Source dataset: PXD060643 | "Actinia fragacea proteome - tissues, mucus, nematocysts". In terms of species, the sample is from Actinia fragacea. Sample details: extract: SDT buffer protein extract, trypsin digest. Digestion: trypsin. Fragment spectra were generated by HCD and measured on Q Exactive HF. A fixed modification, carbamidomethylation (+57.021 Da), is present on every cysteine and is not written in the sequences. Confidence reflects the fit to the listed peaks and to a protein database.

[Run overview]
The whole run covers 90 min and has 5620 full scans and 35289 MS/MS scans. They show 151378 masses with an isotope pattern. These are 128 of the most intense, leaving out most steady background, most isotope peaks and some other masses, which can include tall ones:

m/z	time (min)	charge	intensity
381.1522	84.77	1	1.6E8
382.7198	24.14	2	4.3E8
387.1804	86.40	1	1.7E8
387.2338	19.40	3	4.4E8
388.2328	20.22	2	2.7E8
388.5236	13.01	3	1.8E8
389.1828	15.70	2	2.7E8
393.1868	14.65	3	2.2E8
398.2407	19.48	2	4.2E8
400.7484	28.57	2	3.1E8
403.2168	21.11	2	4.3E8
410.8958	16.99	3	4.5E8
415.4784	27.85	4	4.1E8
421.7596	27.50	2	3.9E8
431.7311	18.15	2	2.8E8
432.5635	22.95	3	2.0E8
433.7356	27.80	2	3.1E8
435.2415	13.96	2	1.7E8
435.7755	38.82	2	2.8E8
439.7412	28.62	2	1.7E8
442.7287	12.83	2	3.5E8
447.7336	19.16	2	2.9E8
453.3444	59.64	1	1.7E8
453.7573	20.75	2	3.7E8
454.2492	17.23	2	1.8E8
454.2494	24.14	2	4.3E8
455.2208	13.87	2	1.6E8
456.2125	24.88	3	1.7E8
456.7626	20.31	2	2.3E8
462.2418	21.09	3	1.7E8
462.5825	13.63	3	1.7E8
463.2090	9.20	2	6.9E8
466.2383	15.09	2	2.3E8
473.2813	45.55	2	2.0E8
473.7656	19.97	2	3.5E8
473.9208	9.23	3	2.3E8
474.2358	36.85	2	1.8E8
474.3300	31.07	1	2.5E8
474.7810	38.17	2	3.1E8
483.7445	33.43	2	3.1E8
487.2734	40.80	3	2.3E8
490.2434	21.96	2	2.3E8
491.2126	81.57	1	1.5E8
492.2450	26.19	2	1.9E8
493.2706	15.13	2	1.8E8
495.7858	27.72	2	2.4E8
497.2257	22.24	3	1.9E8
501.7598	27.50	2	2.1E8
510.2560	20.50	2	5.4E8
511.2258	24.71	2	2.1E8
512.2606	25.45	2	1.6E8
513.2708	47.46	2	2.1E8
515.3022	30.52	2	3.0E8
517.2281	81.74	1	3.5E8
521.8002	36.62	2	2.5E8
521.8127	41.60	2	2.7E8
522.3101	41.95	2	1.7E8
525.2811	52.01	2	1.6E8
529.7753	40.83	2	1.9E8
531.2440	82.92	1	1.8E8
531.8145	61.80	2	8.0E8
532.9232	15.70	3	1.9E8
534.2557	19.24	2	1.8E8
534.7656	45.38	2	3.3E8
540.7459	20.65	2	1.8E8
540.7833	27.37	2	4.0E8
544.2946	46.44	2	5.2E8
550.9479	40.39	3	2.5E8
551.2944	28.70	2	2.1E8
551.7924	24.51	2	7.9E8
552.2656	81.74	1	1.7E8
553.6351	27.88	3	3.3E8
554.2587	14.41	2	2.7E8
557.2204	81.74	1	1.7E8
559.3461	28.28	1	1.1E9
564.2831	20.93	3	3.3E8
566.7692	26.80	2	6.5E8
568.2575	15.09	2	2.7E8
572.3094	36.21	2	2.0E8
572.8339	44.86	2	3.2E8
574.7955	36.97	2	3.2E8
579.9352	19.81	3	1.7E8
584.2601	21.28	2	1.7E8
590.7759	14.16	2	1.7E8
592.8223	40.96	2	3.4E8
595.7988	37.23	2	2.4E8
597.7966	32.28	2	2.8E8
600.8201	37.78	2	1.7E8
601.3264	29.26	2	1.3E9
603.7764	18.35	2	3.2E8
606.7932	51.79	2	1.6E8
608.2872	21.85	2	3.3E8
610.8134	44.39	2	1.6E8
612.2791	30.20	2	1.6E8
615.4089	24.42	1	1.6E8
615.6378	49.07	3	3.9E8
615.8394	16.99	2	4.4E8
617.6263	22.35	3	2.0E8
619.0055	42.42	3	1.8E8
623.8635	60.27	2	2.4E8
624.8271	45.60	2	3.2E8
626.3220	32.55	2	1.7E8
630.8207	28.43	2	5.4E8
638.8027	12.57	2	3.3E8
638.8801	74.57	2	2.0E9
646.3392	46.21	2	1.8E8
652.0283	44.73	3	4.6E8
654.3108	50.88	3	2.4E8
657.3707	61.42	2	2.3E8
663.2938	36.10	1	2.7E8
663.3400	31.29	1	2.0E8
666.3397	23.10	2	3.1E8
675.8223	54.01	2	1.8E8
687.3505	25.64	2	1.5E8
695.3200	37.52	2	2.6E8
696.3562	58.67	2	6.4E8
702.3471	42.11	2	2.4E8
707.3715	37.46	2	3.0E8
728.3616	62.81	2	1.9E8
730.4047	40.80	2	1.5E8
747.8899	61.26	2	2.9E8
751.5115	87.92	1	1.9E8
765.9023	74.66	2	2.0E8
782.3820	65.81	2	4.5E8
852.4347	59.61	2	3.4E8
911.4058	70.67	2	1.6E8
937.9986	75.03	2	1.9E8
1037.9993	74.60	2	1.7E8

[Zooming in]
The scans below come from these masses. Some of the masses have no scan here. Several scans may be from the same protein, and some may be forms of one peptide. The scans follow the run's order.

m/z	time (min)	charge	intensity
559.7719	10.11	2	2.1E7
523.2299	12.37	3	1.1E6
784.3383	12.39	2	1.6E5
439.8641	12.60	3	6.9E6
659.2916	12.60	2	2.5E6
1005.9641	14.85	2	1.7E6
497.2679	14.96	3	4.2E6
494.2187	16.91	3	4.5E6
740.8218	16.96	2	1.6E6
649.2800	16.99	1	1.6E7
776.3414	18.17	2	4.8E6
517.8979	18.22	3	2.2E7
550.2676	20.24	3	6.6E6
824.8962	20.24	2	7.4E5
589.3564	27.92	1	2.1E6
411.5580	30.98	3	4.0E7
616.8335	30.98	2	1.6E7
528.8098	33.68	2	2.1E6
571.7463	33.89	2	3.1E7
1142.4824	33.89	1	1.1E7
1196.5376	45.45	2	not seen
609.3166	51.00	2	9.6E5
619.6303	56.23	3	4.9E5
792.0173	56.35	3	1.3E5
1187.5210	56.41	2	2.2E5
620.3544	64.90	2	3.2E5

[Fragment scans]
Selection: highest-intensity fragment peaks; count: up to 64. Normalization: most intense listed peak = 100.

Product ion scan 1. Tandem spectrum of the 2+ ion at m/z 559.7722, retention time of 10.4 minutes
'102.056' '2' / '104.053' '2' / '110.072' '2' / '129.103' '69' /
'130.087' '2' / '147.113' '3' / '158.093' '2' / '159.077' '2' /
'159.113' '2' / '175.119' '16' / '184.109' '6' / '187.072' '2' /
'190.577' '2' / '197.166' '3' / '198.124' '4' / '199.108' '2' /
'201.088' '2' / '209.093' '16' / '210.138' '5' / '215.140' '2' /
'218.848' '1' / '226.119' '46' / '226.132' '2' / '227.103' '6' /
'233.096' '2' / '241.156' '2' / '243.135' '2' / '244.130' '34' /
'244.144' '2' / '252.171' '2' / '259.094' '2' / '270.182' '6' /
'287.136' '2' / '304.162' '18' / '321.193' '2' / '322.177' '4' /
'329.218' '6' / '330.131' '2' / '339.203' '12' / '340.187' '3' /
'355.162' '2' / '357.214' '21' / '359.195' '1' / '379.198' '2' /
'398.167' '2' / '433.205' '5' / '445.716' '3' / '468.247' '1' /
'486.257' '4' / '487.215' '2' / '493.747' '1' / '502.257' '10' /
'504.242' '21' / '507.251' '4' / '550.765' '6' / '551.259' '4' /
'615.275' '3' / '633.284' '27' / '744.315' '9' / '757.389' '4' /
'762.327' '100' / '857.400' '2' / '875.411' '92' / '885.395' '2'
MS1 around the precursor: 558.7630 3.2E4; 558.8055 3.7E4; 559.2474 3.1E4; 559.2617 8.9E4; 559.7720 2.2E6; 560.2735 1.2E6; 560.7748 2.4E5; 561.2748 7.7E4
Annotated peaks: 175.12 = y1 +R, 304.16 = y2 +E, 433.21 = y3 +E, 504.24 = y4 +A, 633.28 = y5 +E, 762.33 = y6 +E, 875.41 = y7 +I, 502.26 = y8^2 +K, 244.13 = b2 +DK, 357.21 = b3 +I, 486.26 = b4 +E, 158.09 = y1-NH3, 287.14 = y2-NH3, 487.22 = y4-NH3, 615.28 = y5-H2O, 744.32 = y6-H2O, 857.40 = y7-H2O, 493.75 = y8-NH3^2, 226.12 = b2-H2O, 227.10 = b2-NH3, 339.20 = b3-H2O, 340.19 = b3-NH3, 468.25 = b4-H2O, 329.22 = a3, 550.77 = prec-H2O^2, 551.26 = prec-NH3^2, 201.09 = internal EA, 215.14 = internal IE-CO, 243.14 = internal IE, 259.09 = internal EE, 330.13 = internal EEA, 102.06 = imm E
Candidates, best first: {"DKIEEAEER": "99%"}
Source protein: Tropomyosin-2-like (LOC116295717, A0A6P8I3W1, Actinia tenebrosa)

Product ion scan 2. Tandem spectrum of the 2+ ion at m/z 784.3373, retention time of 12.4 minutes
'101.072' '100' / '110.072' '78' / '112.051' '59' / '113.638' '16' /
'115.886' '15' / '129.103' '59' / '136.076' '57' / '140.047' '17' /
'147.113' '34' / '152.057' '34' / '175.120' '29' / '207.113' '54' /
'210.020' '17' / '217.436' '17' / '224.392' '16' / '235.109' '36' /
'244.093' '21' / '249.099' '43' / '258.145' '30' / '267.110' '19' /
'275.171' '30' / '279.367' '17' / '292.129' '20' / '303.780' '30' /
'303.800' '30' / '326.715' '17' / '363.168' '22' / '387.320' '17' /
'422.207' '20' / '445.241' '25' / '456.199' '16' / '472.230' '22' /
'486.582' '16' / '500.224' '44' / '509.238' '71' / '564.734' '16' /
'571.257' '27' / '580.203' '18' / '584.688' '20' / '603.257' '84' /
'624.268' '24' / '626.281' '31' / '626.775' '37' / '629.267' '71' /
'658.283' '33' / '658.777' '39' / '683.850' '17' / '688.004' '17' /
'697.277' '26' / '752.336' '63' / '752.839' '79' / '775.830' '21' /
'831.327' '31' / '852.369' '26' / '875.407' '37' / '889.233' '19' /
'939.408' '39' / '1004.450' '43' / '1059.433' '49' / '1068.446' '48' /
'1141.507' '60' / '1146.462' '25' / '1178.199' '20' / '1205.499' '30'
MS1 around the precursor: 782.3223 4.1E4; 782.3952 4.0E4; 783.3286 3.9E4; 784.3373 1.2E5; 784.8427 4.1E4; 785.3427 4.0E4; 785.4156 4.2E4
Annotated peaks: 147.11 = y1 +K, 275.17 = y2 +Q, 422.21 = y3 +M[+15.9949], 509.24 = y4 +S, 624.27 = y5 +D, 852.37 = y7 +DL, 939.41 = y8 +S, 1068.45 = y9 +E, 1205.50 = y10 +H, 603.26 = y10^2, 235.11 = b2 +AY, 363.17 = b3 +Q, 500.22 = b4 +H, 629.27 = b5 +E, 831.33 = b7 +SD, 1059.43 = b9 +LD, 1146.46 = b10 +S, 129.10 = y1-H2O, 258.15 = y2-NH3, 445.24 = y4-CH4SO, 875.41 = y8-CH4SO, 1004.45 = y9-CH4SO, 1141.51 = y10-CH4SO, 571.26 = y10-CH4SO^2, 658.28 = y11-H2O^2, 658.78 = y11-NH3^2, 564.73 = b10-H2O^2, 207.11 = a2, 472.23 = a4, 752.34 = prec-CH4SO^2, 775.83 = prec-NH3^2, 249.10 = internal HE-H2O, 267.11 = internal HE, 292.13 = internal YQ, 101.07 = imm Q, 110.07 = imm H, 136.08 = imm Y, 752.84 = prec-CH4SO^2 M+1
Candidates, best first: {"AYQHESDLDSM[+15.9949]QK": "99%"}
Source protein: Tropomyosin-2-like (LOC116295717, A0A6P8I3W1, Actinia tenebrosa)

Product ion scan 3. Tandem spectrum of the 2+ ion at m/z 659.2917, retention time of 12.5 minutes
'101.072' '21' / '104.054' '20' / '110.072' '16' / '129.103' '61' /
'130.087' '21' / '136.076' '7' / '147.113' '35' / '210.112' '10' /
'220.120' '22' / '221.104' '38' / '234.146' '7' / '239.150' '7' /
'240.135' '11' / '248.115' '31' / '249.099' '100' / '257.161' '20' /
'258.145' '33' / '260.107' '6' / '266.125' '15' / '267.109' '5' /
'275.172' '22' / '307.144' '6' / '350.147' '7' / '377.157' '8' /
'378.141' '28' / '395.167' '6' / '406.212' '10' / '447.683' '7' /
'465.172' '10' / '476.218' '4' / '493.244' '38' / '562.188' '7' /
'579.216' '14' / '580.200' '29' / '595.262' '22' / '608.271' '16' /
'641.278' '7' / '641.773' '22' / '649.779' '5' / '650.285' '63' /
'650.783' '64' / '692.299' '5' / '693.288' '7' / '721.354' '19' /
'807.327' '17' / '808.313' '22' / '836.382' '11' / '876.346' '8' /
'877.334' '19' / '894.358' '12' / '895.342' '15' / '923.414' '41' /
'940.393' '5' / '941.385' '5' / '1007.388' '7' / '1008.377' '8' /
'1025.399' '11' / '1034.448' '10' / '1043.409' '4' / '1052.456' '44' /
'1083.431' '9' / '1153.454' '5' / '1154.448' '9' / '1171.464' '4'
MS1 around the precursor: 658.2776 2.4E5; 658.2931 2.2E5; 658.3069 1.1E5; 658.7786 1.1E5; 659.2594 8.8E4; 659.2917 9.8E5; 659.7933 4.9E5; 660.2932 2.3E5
Annotated peaks: 147.11 = y1 +K, 275.17 = y2 +Q, 406.21 = y3 +M, 493.24 = y4 +S, 608.27 = y5 +D, 721.35 = y6 +L, 836.38 = y7 +D, 923.41 = y8 +S, 1052.46 = y9 +E, 595.26 = y10^2 +H, 266.13 = b2 +QH, 395.17 = b3 +E, 1043.41 = b9, 1171.46 = b10 +Q, 129.10 = y1-H2O, 130.09 = y1-NH3, 257.16 = y2-H2O, 258.15 = y2-NH3, 476.22 = y4-NH3, 1034.45 = y9-H2O, 248.12 = b2-H2O, 249.10 = b2-NH3, 377.16 = b3-H2O, 378.14 = b3-NH3, 465.17 = b4-NH3, 579.22 = b5-H2O, 580.20 = b5-NH3, 692.30 = b6-H2O, 693.29 = b6-NH3, 807.33 = b7-H2O, 808.31 = b7-NH3, 894.36 = b8-H2O, 895.34 = b8-NH3, 447.68 = b8-H2O^2, 1025.40 = b9-H2O, 1153.45 = b10-H2O, 1154.45 = b10-NH3, 101.07 = a1, 650.29 = prec-H2O^2, 650.78 = prec-NH3^2, 260.11 = internal MQ, 267.11 = internal HE, 104.05 = imm M, 110.07 = imm H
Candidates, best first: {"QHESDLDSMQK": "99%"}
Source protein: Tropomyosin-2-like (LOC116295717, A0A6P8I3W1, Actinia tenebrosa)

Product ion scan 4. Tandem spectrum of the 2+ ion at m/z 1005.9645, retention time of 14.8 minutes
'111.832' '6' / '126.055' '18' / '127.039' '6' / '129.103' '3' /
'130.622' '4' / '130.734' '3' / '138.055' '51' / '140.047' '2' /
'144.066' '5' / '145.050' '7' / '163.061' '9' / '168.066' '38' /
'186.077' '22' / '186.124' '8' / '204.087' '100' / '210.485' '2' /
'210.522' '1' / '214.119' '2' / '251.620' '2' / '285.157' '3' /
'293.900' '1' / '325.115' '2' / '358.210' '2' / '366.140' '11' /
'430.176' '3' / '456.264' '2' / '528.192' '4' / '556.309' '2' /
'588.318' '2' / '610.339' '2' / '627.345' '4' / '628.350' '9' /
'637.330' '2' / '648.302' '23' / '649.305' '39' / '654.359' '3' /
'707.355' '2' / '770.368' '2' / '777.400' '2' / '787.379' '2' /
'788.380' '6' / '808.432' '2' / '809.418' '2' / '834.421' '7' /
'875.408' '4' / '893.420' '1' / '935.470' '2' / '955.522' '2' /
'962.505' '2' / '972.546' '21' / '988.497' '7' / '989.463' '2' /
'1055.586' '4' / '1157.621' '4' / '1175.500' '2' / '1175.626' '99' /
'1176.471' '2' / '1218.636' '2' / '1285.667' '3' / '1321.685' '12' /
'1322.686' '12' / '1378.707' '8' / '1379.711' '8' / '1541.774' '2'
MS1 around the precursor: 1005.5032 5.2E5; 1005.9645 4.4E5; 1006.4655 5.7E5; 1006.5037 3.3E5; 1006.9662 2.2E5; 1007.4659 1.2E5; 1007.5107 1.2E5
Annotated peaks: 214.12 = b2 +VN, 285.16 = b3 +A, 654.36 = b7, 129.10 = y1-H2O, 637.33 = b7-NH3, 808.43 = b9-H2O, 809.42 = b9-NH3, 186.12 = a2, 138.06 = HexNAc fragment, 144.07 = HexNAc fragment, 168.07 = HexNAc-2H2O, 186.08 = HexNAc-H2O, 204.09 = HexNAc, 366.14 = HexHexNAc, 528.19 = Hex2HexNAc, 588.32 = Y1^2, 972.55 = Y0, 1175.63 = Y1, 1321.69 = Y1+Fuc, 1378.71 = Y2, 1322.69 = Y1+Fuc M+1, 1379.71 = Y2 M+1
Candidates, best first: {"VNALAN[+1038.3751]ATAK": "90%"}
Source protein: Retinoid-inducible serine carboxypeptidase (LOC116295736, A0A6P8I3Y2, Actinia tenebrosa)

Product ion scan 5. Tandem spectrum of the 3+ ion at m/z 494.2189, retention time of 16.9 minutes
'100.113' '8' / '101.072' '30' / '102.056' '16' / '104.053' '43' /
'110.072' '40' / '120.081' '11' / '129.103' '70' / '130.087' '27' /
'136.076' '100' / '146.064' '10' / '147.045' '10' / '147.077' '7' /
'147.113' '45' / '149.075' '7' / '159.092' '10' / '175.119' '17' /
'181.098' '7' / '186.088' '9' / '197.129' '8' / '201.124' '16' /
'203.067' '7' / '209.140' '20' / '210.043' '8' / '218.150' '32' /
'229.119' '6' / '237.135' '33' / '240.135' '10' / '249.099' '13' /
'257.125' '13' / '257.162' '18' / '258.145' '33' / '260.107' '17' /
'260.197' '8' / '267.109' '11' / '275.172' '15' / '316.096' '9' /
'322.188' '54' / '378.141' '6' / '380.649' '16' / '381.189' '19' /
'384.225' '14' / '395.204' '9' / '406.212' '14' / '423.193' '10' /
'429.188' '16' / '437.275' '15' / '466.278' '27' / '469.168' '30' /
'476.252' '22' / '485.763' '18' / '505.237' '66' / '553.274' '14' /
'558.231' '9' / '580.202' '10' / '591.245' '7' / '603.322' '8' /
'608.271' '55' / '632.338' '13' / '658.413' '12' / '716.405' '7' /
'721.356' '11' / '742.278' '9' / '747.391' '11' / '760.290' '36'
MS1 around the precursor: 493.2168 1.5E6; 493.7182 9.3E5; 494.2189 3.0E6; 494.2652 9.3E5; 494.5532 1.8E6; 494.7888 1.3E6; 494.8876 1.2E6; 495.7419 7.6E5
Against scan 3, the neutral mass is about 163.07 Da heavier. Shared peaks include that scan's y1, y2, y3, y5 and y6. Shifted by that mass: that scan's b2 to 429.19 (b3 here), b3 to 558.23 (b4 here).
Annotated peaks: 147.11 = y1 +K, 275.17 = y2 +Q, 406.21 = y3 +M, 608.27 = y5 +DS, 721.36 = y6 +L, 429.19 = b3 +YQH, 558.23 = b4 +E, 760.29 = b6 +SD, 380.65 = b6^2, 129.10 = y1-H2O, 130.09 = y1-NH3, 257.16 = y2-H2O, 258.15 = y2-NH3, 591.25 = y5-NH3, 742.28 = b6-H2O, 469.17 = internal HESD, 101.07 = imm Q, 102.06 = imm E, 104.05 = imm M, 110.07 = imm H, 136.08 = imm Y
Candidates, best first: {"YQHESDLDSMQK": "99%"}
Source protein: Tropomyosin-2-like (LOC116295717, A0A6P8I3W1, Actinia tenebrosa)

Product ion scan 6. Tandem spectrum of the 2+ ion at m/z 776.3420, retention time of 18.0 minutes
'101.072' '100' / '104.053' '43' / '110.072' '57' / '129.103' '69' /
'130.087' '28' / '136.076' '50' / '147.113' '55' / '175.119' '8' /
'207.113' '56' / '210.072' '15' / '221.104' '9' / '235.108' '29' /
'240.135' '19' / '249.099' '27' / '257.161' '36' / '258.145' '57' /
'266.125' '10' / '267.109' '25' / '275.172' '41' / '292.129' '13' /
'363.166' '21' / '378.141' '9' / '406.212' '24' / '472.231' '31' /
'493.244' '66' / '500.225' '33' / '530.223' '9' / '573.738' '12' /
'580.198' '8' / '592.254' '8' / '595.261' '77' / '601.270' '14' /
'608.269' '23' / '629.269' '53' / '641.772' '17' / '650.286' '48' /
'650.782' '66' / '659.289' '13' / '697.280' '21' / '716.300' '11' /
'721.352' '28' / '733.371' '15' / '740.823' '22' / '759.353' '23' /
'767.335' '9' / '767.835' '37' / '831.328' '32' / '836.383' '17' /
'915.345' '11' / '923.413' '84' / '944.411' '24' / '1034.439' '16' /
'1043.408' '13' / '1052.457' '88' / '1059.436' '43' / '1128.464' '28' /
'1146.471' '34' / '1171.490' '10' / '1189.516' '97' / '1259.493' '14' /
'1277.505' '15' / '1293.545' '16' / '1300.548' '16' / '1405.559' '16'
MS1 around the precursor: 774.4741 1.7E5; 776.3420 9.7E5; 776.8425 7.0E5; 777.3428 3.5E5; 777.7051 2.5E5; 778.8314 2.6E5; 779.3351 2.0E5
Compared with scan 2, this peptide measures about 15.99 Da lighter. The peaks in common include that scan's b3, b4, b5, b7, b9, b10, y1 and y2. Moved by the same mass: scan 2's y3 to 406.21, y4 to 493.24, y5 to 608.27, y7 to 836.38, y8 to 923.41.
Annotated peaks: 147.11 = y1 +K, 275.17 = y2 +Q, 406.21 = y3 +M, 493.24 = y4 +S, 608.27 = y5 +D, 721.35 = y6 +L, 836.38 = y7 +D, 923.41 = y8 +S, 1052.46 = y9 +E, 1189.52 = y10 +H, 595.26 = y10^2, 659.29 = y11^2 +Q, 740.82 = y12^2 +Y, 235.11 = b2 +AY, 363.17 = b3 +Q, 500.23 = b4 +H, 629.27 = b5 +E, 716.30 = b6 +S, 831.33 = b7 +D, 944.41 = b8 +L, 1059.44 = b9 +D, 530.22 = b9^2, 1146.47 = b10 +S, 573.74 = b10^2, 1277.51 = b11 +M, 1405.56 = b12 +Q, 129.10 = y1-H2O, 130.09 = y1-NH3, 257.16 = y2-H2O, 258.15 = y2-NH3, 1034.44 = y9-H2O, 1300.55 = y11-NH3, 650.29 = y11-H2O^2, 650.78 = y11-NH3^2, 1128.46 = b10-H2O, 1259.49 = b11-H2O, 207.11 = a2, 472.23 = a4, 601.27 = a5, 767.34 = prec-H2O^2, 767.84 = prec-NH3^2, 249.10 = internal HE-H2O, 266.13 = internal QH, 267.11 = internal HE, 292.13 = internal YQ, 101.07 = imm Q, 104.05 = imm M, 110.07 = imm H, 136.08 = imm Y
Candidates, best first: {"AYQHESDLDSMQK": "99%"}
Source protein: Tropomyosin-2-like (LOC116295717, A0A6P8I3W1, Actinia tenebrosa)

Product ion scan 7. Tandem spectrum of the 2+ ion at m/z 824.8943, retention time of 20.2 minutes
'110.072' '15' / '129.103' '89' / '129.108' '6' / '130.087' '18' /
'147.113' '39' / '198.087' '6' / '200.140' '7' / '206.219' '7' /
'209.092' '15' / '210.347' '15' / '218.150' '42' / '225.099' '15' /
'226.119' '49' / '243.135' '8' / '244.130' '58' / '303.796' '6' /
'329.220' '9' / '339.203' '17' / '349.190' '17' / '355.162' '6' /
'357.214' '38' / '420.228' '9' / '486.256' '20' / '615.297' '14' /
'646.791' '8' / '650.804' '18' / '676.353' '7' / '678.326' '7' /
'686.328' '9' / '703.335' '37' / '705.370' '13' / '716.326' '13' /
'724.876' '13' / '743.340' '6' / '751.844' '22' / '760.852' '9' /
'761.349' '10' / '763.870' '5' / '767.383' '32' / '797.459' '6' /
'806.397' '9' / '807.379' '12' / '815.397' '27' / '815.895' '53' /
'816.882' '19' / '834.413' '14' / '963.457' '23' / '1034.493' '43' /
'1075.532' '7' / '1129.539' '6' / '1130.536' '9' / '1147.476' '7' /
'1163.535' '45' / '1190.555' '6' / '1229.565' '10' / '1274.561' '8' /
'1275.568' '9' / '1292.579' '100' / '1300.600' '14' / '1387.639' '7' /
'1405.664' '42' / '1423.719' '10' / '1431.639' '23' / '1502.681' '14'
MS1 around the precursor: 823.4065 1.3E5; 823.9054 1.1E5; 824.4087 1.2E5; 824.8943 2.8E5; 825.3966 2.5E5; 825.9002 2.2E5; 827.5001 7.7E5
Against scan 1, the neutral mass is about 530.24 Da heavier. Shared peaks include that scan's b2, b3 and b4. Moved by the same mass: scan 1's y1 to 705.37 (y6 here), y2 to 834.41 (y7 here), y3 to 963.46 (y8 here), y4 to 1034.49 (y9 here), y5 to 1163.54 (y10 here).
Annotated peaks: 147.11 = y1 +K, 218.15 = y2 +A, 349.19 = y3 +M, 420.23 = y4 +A, 705.37 = y6 +RE, 834.41 = y7 +E, 963.46 = y8 +E, 1034.49 = y9 +A, 1163.54 = y10 +E, 1292.58 = y11 +E, 646.79 = y11^2, 1405.66 = y12 +I, 703.34 = y12^2, 767.38 = y13^2 +K, 244.13 = b2 +DK, 357.21 = b3 +I, 486.26 = b4 +E, 615.30 = b5 +E, 1229.57 = b10, 1300.60 = b11 +A, 650.80 = b11^2, 1431.64 = b12 +M, 716.33 = b12^2, 1502.68 = b13 +A, 751.84 = b13^2, 129.10 = y1-H2O, 130.09 = y1-NH3, 200.14 = y2-H2O, 1274.56 = y11-H2O, 226.12 = b2-H2O, 339.20 = b3-H2O, 329.22 = a3, 815.90 = prec-H2O^2, 243.14 = internal IE, 1275.57 = y11-H2O M+1
Candidates, best first: {"DKIEEAEEREAMAK": "99%"}
Source protein: Tropomyosin-2-like (LOC116295717, A0A6P8I3W1, Actinia tenebrosa)

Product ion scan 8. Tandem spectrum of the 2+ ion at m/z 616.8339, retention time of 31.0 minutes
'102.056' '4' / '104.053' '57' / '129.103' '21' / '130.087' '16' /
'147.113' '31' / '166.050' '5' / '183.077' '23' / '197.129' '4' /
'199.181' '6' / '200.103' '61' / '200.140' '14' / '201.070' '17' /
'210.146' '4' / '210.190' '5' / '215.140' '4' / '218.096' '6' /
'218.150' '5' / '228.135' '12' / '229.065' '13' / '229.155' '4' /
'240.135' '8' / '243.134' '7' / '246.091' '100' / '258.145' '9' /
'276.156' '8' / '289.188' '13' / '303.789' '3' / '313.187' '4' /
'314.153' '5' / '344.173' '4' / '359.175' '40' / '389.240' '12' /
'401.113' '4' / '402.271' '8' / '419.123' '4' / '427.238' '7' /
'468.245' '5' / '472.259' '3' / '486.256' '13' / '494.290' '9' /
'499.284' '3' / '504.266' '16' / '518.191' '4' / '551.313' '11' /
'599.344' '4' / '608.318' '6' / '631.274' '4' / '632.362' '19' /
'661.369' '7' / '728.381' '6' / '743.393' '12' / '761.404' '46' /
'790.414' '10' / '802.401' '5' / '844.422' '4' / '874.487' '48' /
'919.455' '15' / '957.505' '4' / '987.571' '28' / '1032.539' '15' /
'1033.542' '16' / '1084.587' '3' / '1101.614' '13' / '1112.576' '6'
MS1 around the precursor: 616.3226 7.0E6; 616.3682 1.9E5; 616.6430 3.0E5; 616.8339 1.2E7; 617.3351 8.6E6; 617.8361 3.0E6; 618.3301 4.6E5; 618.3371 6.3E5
Annotated peaks: 147.11 = y1 +K, 276.16 = y2 +E, 389.24 = y3 +L, 504.27 = y4 +D, 632.36 = y5 +K, 761.40 = y6 +E, 874.49 = y7 +I, 987.57 = y8 +L, 494.29 = y8^2, 1101.61 = y9 +N, 551.31 = y9^2, 246.09 = b2 +MN, 359.18 = b3 +L, 472.26 = b4 +I, 844.42 = b7 +EKD, 957.51 = b8 +L, 129.10 = y1-H2O, 130.09 = y1-NH3, 258.15 = y2-H2O, 486.26 = y4-H2O, 743.39 = y6-H2O, 1084.59 = y9-NH3, 229.07 = b2-NH3, 218.10 = a2, 608.32 = prec-NH3^2, 200.14 = internal NL-CO, 215.14 = internal IE-CO, 228.14 = internal NL, 243.13 = internal IE, 102.06 = imm E, 104.05 = imm M
Candidates, best first: {"MNLIEKDLEK": "99%"}
Source protein: Tropomyosin-2-like (LOC116295717, A0A6P8I3W1, Actinia tenebrosa)

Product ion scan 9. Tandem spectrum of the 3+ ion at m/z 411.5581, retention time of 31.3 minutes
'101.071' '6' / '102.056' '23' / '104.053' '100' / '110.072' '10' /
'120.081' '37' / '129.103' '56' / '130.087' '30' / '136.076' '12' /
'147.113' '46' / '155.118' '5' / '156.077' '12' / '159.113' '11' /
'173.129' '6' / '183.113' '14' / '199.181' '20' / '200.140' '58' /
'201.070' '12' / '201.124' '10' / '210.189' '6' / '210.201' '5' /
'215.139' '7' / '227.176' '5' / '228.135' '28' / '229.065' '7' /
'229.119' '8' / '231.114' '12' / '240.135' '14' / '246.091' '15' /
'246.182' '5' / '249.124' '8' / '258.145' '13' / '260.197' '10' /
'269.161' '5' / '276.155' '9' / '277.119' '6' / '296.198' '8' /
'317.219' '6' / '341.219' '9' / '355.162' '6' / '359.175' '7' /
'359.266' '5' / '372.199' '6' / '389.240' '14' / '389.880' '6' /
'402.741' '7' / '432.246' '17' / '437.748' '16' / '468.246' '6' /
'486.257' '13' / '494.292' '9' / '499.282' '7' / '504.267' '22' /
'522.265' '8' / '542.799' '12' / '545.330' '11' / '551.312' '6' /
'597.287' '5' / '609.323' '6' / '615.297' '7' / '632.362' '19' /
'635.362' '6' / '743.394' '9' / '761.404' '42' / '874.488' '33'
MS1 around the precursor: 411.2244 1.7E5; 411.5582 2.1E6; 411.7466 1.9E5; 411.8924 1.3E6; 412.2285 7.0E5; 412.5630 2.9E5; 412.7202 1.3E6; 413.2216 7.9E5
Same neutral mass as scan 8, in a different charge state and at about the same time. Shared peaks include that scan's y2, y3, y4, y5, y6, y7, y8^2 and y9^2.
Annotated peaks: 147.11 = y1 +K, 276.16 = y2 +E, 389.24 = y3 +L, 504.27 = y4 +D, 632.36 = y5 +K, 761.40 = y6 +E, 874.49 = y7 +I, 437.75 = y7^2, 494.29 = y8^2 +L, 551.31 = y9^2 +N, 246.09 = b2 +MN, 359.18 = b3 +L, 129.10 = y1-H2O, 130.09 = y1-NH3, 258.15 = y2-H2O, 486.26 = y4-H2O, 743.39 = y6-H2O, 372.20 = y6-H2O^2, 542.80 = y9-NH3^2, 229.07 = b2-NH3, 199.18 = internal LI-CO, 200.14 = internal NL-CO, 201.12 = internal DL-CO, 227.18 = internal LI, 228.14 = internal NL, 229.12 = internal DL, 341.22 = internal NLI, 102.06 = imm E, 104.05 = imm M
Candidates, best first: {"MNLIEKDLEK": "99%"}
Source protein: Tropomyosin-2-like (LOC116295717, A0A6P8I3W1, Actinia tenebrosa)

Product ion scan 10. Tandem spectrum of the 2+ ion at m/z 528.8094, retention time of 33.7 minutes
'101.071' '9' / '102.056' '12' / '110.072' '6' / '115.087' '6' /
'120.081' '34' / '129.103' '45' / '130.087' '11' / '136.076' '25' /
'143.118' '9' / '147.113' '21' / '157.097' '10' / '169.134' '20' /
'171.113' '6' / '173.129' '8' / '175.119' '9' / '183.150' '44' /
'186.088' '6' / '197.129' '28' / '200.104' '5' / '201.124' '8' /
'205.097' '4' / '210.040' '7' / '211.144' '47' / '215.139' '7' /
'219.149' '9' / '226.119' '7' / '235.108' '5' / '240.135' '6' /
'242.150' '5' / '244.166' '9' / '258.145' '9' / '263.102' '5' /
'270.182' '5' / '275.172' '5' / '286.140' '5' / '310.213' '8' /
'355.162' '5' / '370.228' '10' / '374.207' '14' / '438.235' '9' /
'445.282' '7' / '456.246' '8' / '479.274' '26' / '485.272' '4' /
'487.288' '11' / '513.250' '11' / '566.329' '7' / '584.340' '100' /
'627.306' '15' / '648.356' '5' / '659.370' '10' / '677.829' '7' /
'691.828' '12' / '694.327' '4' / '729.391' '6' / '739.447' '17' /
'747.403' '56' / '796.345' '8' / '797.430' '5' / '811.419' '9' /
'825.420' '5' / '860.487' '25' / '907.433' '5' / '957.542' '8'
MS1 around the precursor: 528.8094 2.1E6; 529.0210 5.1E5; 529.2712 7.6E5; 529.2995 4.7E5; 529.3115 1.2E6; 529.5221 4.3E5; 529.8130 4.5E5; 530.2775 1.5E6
Annotated peaks: 147.11 = y1 +K, 487.29 = y5, 584.34 = y6 +P, 747.40 = y7 +Y, 374.21 = y7^2, 860.49 = y8 +L, 957.54 = y9 +P, 479.27 = y9^2, 197.13 = b2 +VP, 310.21 = b3 +L, 129.10 = y1-H2O, 130.09 = y1-NH3, 566.33 = y6-H2O, 729.39 = y7-H2O, 169.13 = a2, 157.10 = internal GV, 183.15 = internal PL-CO, 211.14 = internal PL, 438.24 = internal PPSGV, 136.08 = imm Y
Candidates, best first: {"VPLYPPSGVK": "99%"}
Source protein: Retinoid-inducible serine carboxypeptidase (LOC116295736, A0A6P8I3Y2, Actinia tenebrosa)

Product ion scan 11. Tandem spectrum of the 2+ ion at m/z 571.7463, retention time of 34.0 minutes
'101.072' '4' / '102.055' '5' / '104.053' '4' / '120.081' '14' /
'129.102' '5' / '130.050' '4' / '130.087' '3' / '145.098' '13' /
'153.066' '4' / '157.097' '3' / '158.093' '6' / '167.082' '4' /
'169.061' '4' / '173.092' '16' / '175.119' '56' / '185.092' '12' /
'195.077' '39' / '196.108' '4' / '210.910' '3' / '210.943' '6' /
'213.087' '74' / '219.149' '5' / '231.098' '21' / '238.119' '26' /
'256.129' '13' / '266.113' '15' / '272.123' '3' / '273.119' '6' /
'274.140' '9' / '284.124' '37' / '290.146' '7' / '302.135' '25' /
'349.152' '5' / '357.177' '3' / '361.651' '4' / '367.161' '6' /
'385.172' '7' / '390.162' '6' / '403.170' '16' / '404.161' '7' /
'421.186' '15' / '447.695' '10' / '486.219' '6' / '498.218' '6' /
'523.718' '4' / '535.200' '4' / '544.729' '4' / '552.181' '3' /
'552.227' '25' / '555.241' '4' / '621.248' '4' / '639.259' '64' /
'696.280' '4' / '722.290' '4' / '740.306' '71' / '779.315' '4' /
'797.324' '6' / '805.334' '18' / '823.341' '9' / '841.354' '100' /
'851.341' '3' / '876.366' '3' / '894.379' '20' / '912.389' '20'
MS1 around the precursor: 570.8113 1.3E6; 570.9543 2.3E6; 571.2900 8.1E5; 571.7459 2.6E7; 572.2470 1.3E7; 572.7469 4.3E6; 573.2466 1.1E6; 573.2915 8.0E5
Annotated peaks: 175.12 = y1 +R, 290.15 = y2 +D, 421.19 = y3 +M, 552.23 = y4 +M, 639.26 = y5 +S, 740.31 = y6 +T, 841.35 = y7 +T, 912.39 = y8 +A, 130.05 = b1 +[+42.0106]-S, 231.10 = b2 +T, 302.14 = b3 +A, 158.09 = y1-NH3, 273.12 = y2-NH3, 404.16 = y3-NH3, 535.20 = y4-NH3, 621.25 = y5-H2O, 361.65 = y6-H2O^2, 823.34 = y7-H2O, 894.38 = y8-H2O, 447.70 = y8-H2O^2, 498.22 = y9-H2O^2, 213.09 = b2-H2O, 284.12 = b3-H2O, 385.17 = b4-H2O, 486.22 = b5-H2O, 102.06 = a1, 274.14 = a3, 145.10 = internal TA-CO, 173.09 = internal TA, 104.05 = imm M
Candidates, best first: {"[+42.0106]-STATTSMMDR": "99%"}
Source protein: Tropomyosin-2-like (LOC116295717, A0A6P8I3W1, Actinia tenebrosa)

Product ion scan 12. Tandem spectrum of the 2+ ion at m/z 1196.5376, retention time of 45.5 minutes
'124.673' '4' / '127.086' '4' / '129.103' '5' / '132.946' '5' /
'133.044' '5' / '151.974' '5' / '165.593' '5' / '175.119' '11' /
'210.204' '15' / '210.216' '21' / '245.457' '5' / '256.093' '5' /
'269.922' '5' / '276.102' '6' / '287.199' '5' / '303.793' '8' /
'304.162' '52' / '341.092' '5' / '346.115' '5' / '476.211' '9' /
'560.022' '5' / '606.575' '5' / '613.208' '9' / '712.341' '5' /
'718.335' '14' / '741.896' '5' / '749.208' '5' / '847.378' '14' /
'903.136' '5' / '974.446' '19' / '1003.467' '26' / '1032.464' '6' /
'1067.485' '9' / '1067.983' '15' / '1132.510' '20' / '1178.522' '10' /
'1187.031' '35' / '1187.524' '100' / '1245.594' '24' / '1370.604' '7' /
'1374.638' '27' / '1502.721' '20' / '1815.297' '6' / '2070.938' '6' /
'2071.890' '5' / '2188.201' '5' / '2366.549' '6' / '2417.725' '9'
Annotated peaks: 175.12 = y1 +R, 304.16 = y2 +E, 476.21 = y4 +GD, 718.34 = y6 +LE, 847.38 = y7 +E, 1003.47 = y9 +GV, 1132.51 = y10 +E, 1245.59 = y11 +L, 1374.64 = y12 +E, 1502.72 = y13 +K, 974.45 = y17^2, 1067.49 = y19^2 +AD, 613.21 = b6-NH3, 1370.60 = b12-H2O, 1187.03 = prec-H2O^2, 1187.52 = prec-NH3^2, 133.04 = imm C(cam), 1067.98 = y19^2 M+1
Candidates, best first: {"QEADGECVKELEGVELEGDER selected as M+1": "99%"}
Source protein: Tropomyosin-2-like (LOC116295717, A0A6P8I3W1, Actinia tenebrosa)

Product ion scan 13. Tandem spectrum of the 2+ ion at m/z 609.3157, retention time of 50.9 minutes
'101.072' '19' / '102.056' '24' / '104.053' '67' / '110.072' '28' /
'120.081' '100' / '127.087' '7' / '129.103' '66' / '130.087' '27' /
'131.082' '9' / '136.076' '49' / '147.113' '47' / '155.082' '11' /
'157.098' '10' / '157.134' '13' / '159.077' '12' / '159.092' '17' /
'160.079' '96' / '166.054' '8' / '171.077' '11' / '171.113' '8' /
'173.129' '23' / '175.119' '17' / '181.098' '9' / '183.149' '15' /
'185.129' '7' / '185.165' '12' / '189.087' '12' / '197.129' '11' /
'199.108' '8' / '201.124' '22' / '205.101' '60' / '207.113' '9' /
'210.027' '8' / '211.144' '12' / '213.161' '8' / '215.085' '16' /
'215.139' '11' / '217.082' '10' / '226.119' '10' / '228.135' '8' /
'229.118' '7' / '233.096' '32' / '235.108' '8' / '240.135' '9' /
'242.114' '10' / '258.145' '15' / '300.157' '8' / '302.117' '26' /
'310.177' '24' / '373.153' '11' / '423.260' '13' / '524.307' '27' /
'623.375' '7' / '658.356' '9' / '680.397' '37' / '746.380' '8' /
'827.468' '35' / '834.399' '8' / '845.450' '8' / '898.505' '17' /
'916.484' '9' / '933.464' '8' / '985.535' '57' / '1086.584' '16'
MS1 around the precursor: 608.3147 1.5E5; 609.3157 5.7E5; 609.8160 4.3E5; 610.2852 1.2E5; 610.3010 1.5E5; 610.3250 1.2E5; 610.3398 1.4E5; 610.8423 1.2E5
Annotated peaks: 147.11 = y1 +K, 310.18 = y2 +Y, 423.26 = y3 +L, 524.31 = y4 +T, 623.38 = y5 +V, 680.40 = y6 +G, 827.47 = y7 +F, 898.51 = y8 +A, 985.54 = y9 +S, 1086.58 = y10 +T, 233.10 = b2 +MT, 129.10 = y1-H2O, 130.09 = y1-NH3, 215.09 = b2-H2O, 302.12 = b3-H2O, 373.15 = b4-H2O, 205.10 = a2, 131.08 = internal SA-CO, 157.10 = internal GV, 159.08 = internal SA, 171.08 = internal TS-H2O, 173.13 = internal VT-CO, 189.09 = internal TS, 197.13 = internal TL-H2O, 201.12 = internal VT, 215.14 = internal TL, 240.14 = internal GVT-H2O, 258.15 = internal GVT, 104.05 = imm M, 120.08 = imm F, 136.08 = imm Y
Candidates, best first: {"MTSAFGVTLYK": "99%"}
Source protein: Retinoid-inducible serine carboxypeptidase (LOC116295736, A0A6P8I3Y2, Actinia tenebrosa)

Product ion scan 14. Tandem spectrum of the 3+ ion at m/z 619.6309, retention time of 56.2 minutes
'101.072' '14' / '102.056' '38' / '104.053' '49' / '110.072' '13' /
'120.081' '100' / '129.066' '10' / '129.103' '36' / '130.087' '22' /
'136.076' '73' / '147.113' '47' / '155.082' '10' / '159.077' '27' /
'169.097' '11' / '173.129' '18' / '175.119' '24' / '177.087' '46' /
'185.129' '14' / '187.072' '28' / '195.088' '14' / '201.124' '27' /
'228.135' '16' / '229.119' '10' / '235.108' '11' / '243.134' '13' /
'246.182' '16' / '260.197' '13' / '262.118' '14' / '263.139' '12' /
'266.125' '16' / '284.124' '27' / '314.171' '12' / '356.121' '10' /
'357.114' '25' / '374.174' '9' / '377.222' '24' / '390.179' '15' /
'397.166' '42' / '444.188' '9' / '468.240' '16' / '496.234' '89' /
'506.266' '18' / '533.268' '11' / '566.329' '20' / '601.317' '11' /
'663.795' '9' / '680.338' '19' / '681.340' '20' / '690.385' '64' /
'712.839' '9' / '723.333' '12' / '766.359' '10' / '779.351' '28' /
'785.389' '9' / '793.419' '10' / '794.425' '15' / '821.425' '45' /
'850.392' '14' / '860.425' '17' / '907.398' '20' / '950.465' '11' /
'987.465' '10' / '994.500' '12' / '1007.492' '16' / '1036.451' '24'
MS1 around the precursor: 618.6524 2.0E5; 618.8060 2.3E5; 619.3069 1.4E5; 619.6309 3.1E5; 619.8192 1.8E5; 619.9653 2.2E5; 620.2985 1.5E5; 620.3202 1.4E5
Annotated peaks: 147.11 = y1 +K, 246.18 = y2 +V, 377.22 = y3 +M, 506.27 = y4 +E, 690.39 = y6 +AL, 821.43 = y7 +M, 950.47 = y8 +E, 1007.49 = y9 +G, 129.07 = b2 +AG, 266.13 = b3 +H, 397.17 = b4 +M, 496.23 = b5 +V, 779.35 = b8 +PAD, 390.18 = b8^2, 850.39 = b9 +A, 1036.45 = b11 +GE, 129.10 = y1-H2O, 130.09 = y1-NH3, 101.07 = a2, 468.24 = a5, 159.08 = internal AD-CO, 169.10 = internal PA, 185.13 = internal AL, 187.07 = internal AD, 195.09 = internal GH, 243.13 = internal LE, 284.12 = internal PAD, 314.17 = internal ALE, 374.17 = internal LEM, 102.06 = imm E, 104.05 = imm M, 110.07 = imm H
Candidates, best first: {"AGHMVPADAGEMALEMVK": "99%"}
Source protein: Retinoid-inducible serine carboxypeptidase (LOC116295736, A0A6P8I3Y2, Actinia tenebrosa)

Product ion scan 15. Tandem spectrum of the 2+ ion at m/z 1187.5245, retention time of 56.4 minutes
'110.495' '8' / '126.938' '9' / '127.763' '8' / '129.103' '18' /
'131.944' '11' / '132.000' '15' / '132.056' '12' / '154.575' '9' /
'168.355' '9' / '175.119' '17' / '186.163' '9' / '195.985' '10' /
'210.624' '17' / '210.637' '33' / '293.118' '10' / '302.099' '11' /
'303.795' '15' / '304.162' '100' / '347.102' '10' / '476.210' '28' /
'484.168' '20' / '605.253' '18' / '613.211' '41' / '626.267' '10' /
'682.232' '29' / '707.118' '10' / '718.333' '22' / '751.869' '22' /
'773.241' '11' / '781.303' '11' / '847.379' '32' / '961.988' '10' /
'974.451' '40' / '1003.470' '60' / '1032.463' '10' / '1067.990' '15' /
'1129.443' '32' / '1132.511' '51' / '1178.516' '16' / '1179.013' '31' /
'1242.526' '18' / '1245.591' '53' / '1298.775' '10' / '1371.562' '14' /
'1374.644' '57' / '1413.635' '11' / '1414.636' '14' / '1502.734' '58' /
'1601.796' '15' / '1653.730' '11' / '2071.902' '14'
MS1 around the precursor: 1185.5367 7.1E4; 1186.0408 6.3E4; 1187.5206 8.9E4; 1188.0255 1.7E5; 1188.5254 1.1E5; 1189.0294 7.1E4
Annotated peaks: 175.12 = y1 +R, 304.16 = y2 +E, 476.21 = y4 +GD, 605.25 = y5 +E, 718.33 = y6 +L, 847.38 = y7 +E, 1003.47 = y9 +GV, 1132.51 = y10 +E, 1245.59 = y11 +L, 1374.64 = y12 +E, 1502.73 = y13 +K, 751.87 = y13^2, 1601.80 = y14 +V, 974.45 = y17^2 +GEC, 484.17 = b5, 613.21 = b6 +E, 773.24 = b7 +C, 1129.44 = b10 +VKE, 1242.53 = b11 +L, 1371.56 = b12 +E, 1178.52 = prec-H2O^2, 1179.01 = prec-NH3^2, 302.10 = internal DGE, 347.10 = internal GEC
Candidates, best first: {"[-17.0265]-QEADGECVKELEGVELEGDER": "99%"}
Source protein: Tropomyosin-2-like (LOC116295717, A0A6P8I3W1, Actinia tenebrosa)

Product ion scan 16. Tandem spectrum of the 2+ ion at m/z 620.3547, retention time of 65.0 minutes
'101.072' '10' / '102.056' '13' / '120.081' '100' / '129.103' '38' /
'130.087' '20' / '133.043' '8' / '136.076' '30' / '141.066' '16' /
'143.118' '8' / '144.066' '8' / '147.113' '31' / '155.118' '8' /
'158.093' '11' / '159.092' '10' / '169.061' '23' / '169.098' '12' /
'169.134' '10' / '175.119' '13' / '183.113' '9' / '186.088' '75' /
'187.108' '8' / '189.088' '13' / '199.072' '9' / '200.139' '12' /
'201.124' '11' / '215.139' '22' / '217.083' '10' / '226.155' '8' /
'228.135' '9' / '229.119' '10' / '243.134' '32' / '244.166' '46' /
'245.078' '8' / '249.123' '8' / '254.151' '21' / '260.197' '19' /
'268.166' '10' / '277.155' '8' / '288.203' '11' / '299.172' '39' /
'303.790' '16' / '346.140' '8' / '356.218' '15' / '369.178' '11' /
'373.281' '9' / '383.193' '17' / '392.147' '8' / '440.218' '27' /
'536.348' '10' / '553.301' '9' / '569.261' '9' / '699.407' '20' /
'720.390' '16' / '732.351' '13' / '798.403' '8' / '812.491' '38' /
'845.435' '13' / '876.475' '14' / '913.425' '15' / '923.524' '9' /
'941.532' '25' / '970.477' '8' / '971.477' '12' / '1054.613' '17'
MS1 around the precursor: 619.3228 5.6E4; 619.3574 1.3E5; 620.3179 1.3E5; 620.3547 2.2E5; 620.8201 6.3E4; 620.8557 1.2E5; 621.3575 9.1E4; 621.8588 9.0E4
Annotated peaks: 147.11 = y1 +K, 260.20 = y2 +L, 373.28 = y3 +I, 536.35 = y4 +Y, 699.41 = y5 +Y, 812.49 = y6 +L, 941.53 = y7 +E, 1054.61 = y8 +L, 186.09 = b2 +AN, 299.17 = b3 +L, 129.10 = y1-H2O, 130.09 = y1-NH3, 923.52 = y7-H2O, 169.06 = b2-NH3, 158.09 = a2, 356.22 = internal LEL, 440.22 = internal LYY, 553.30 = internal LYYI, 569.26 = internal ELYY, 102.06 = imm E, 136.08 = imm Y
Candidates, best first: {"ANLELYYILK": "99%"}
Source protein: Retinoid-inducible serine carboxypeptidase (LOC116295736, A0A6P8I3Y2, Actinia tenebrosa)

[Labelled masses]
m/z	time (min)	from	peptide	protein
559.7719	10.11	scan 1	DKIEEAEER	Tropomyosin-2-like (A0A6P8I3W1)
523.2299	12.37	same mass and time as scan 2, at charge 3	AYQHESDLDSM[+15.9949]QK	Tropomyosin-2-like (A0A6P8I3W1)
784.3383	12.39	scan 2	AYQHESDLDSM[+15.9949]QK	Tropomyosin-2-like (A0A6P8I3W1)
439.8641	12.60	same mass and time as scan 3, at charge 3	QHESDLDSMQK	Tropomyosin-2-like (A0A6P8I3W1)
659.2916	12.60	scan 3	QHESDLDSMQK	Tropomyosin-2-like (A0A6P8I3W1)
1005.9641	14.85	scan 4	VNALAN[+1038.3751]ATAK	Retinoid-inducible serine carboxypeptidase (A0A6P8I3Y2)
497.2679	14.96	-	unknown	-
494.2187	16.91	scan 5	YQHESDLDSMQK	Tropomyosin-2-like (A0A6P8I3W1)
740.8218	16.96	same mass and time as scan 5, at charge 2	YQHESDLDSMQK	Tropomyosin-2-like (A0A6P8I3W1)
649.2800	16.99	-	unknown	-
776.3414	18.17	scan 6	AYQHESDLDSMQK	Tropomyosin-2-like (A0A6P8I3W1)
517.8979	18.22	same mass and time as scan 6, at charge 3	AYQHESDLDSMQK	Tropomyosin-2-like (A0A6P8I3W1)
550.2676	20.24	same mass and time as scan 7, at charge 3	DKIEEAEEREAMAK	Tropomyosin-2-like (A0A6P8I3W1)
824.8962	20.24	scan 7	DKIEEAEEREAMAK	Tropomyosin-2-like (A0A6P8I3W1)
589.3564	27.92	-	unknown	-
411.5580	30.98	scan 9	MNLIEKDLEK	Tropomyosin-2-like (A0A6P8I3W1)
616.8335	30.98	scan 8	MNLIEKDLEK	Tropomyosin-2-like (A0A6P8I3W1)
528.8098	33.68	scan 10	VPLYPPSGVK	Retinoid-inducible serine carboxypeptidase (A0A6P8I3Y2)
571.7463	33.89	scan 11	[+42.0106]-STATTSMMDR	Tropomyosin-2-like (A0A6P8I3W1)
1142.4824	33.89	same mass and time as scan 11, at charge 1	[+42.0106]-STATTSMMDR	Tropomyosin-2-like (A0A6P8I3W1)
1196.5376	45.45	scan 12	QEADGECVKELEGVELEGDER selected as M+1	Tropomyosin-2-like (A0A6P8I3W1)
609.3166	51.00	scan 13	MTSAFGVTLYK	Retinoid-inducible serine carboxypeptidase (A0A6P8I3Y2)
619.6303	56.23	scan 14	AGHMVPADAGEMALEMVK	Retinoid-inducible serine carboxypeptidase (A0A6P8I3Y2)
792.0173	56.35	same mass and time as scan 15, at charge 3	[-17.0265]-QEADGECVKELEGVELEGDER	Tropomyosin-2-like (A0A6P8I3W1)
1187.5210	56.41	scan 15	[-17.0265]-QEADGECVKELEGVELEGDER	Tropomyosin-2-like (A0A6P8I3W1)
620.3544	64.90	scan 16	ANLELYYILK	Retinoid-inducible serine carboxypeptidase (A0A6P8I3Y2)

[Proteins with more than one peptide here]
- Scans 1, 2, 3, 5, 6, 7, 8, 9, 11, 12 and 15: 8 peptides of Tropomyosin-2-like (LOC116295717, A0A6P8I3W1, Actinia tenebrosa). These scans cover residues 2-11, 21-34, 44-56, 58-67 and 86-106 of its 252 residues.
- Scans 4, 10, 13, 14 and 16: 5 peptides of Retinoid-inducible serine carboxypeptidase (LOC116295736, A0A6P8I3Y2, Actinia tenebrosa). These scans cover residues 168-178, 226-235, 395-404 and 416-443 of its 448 residues.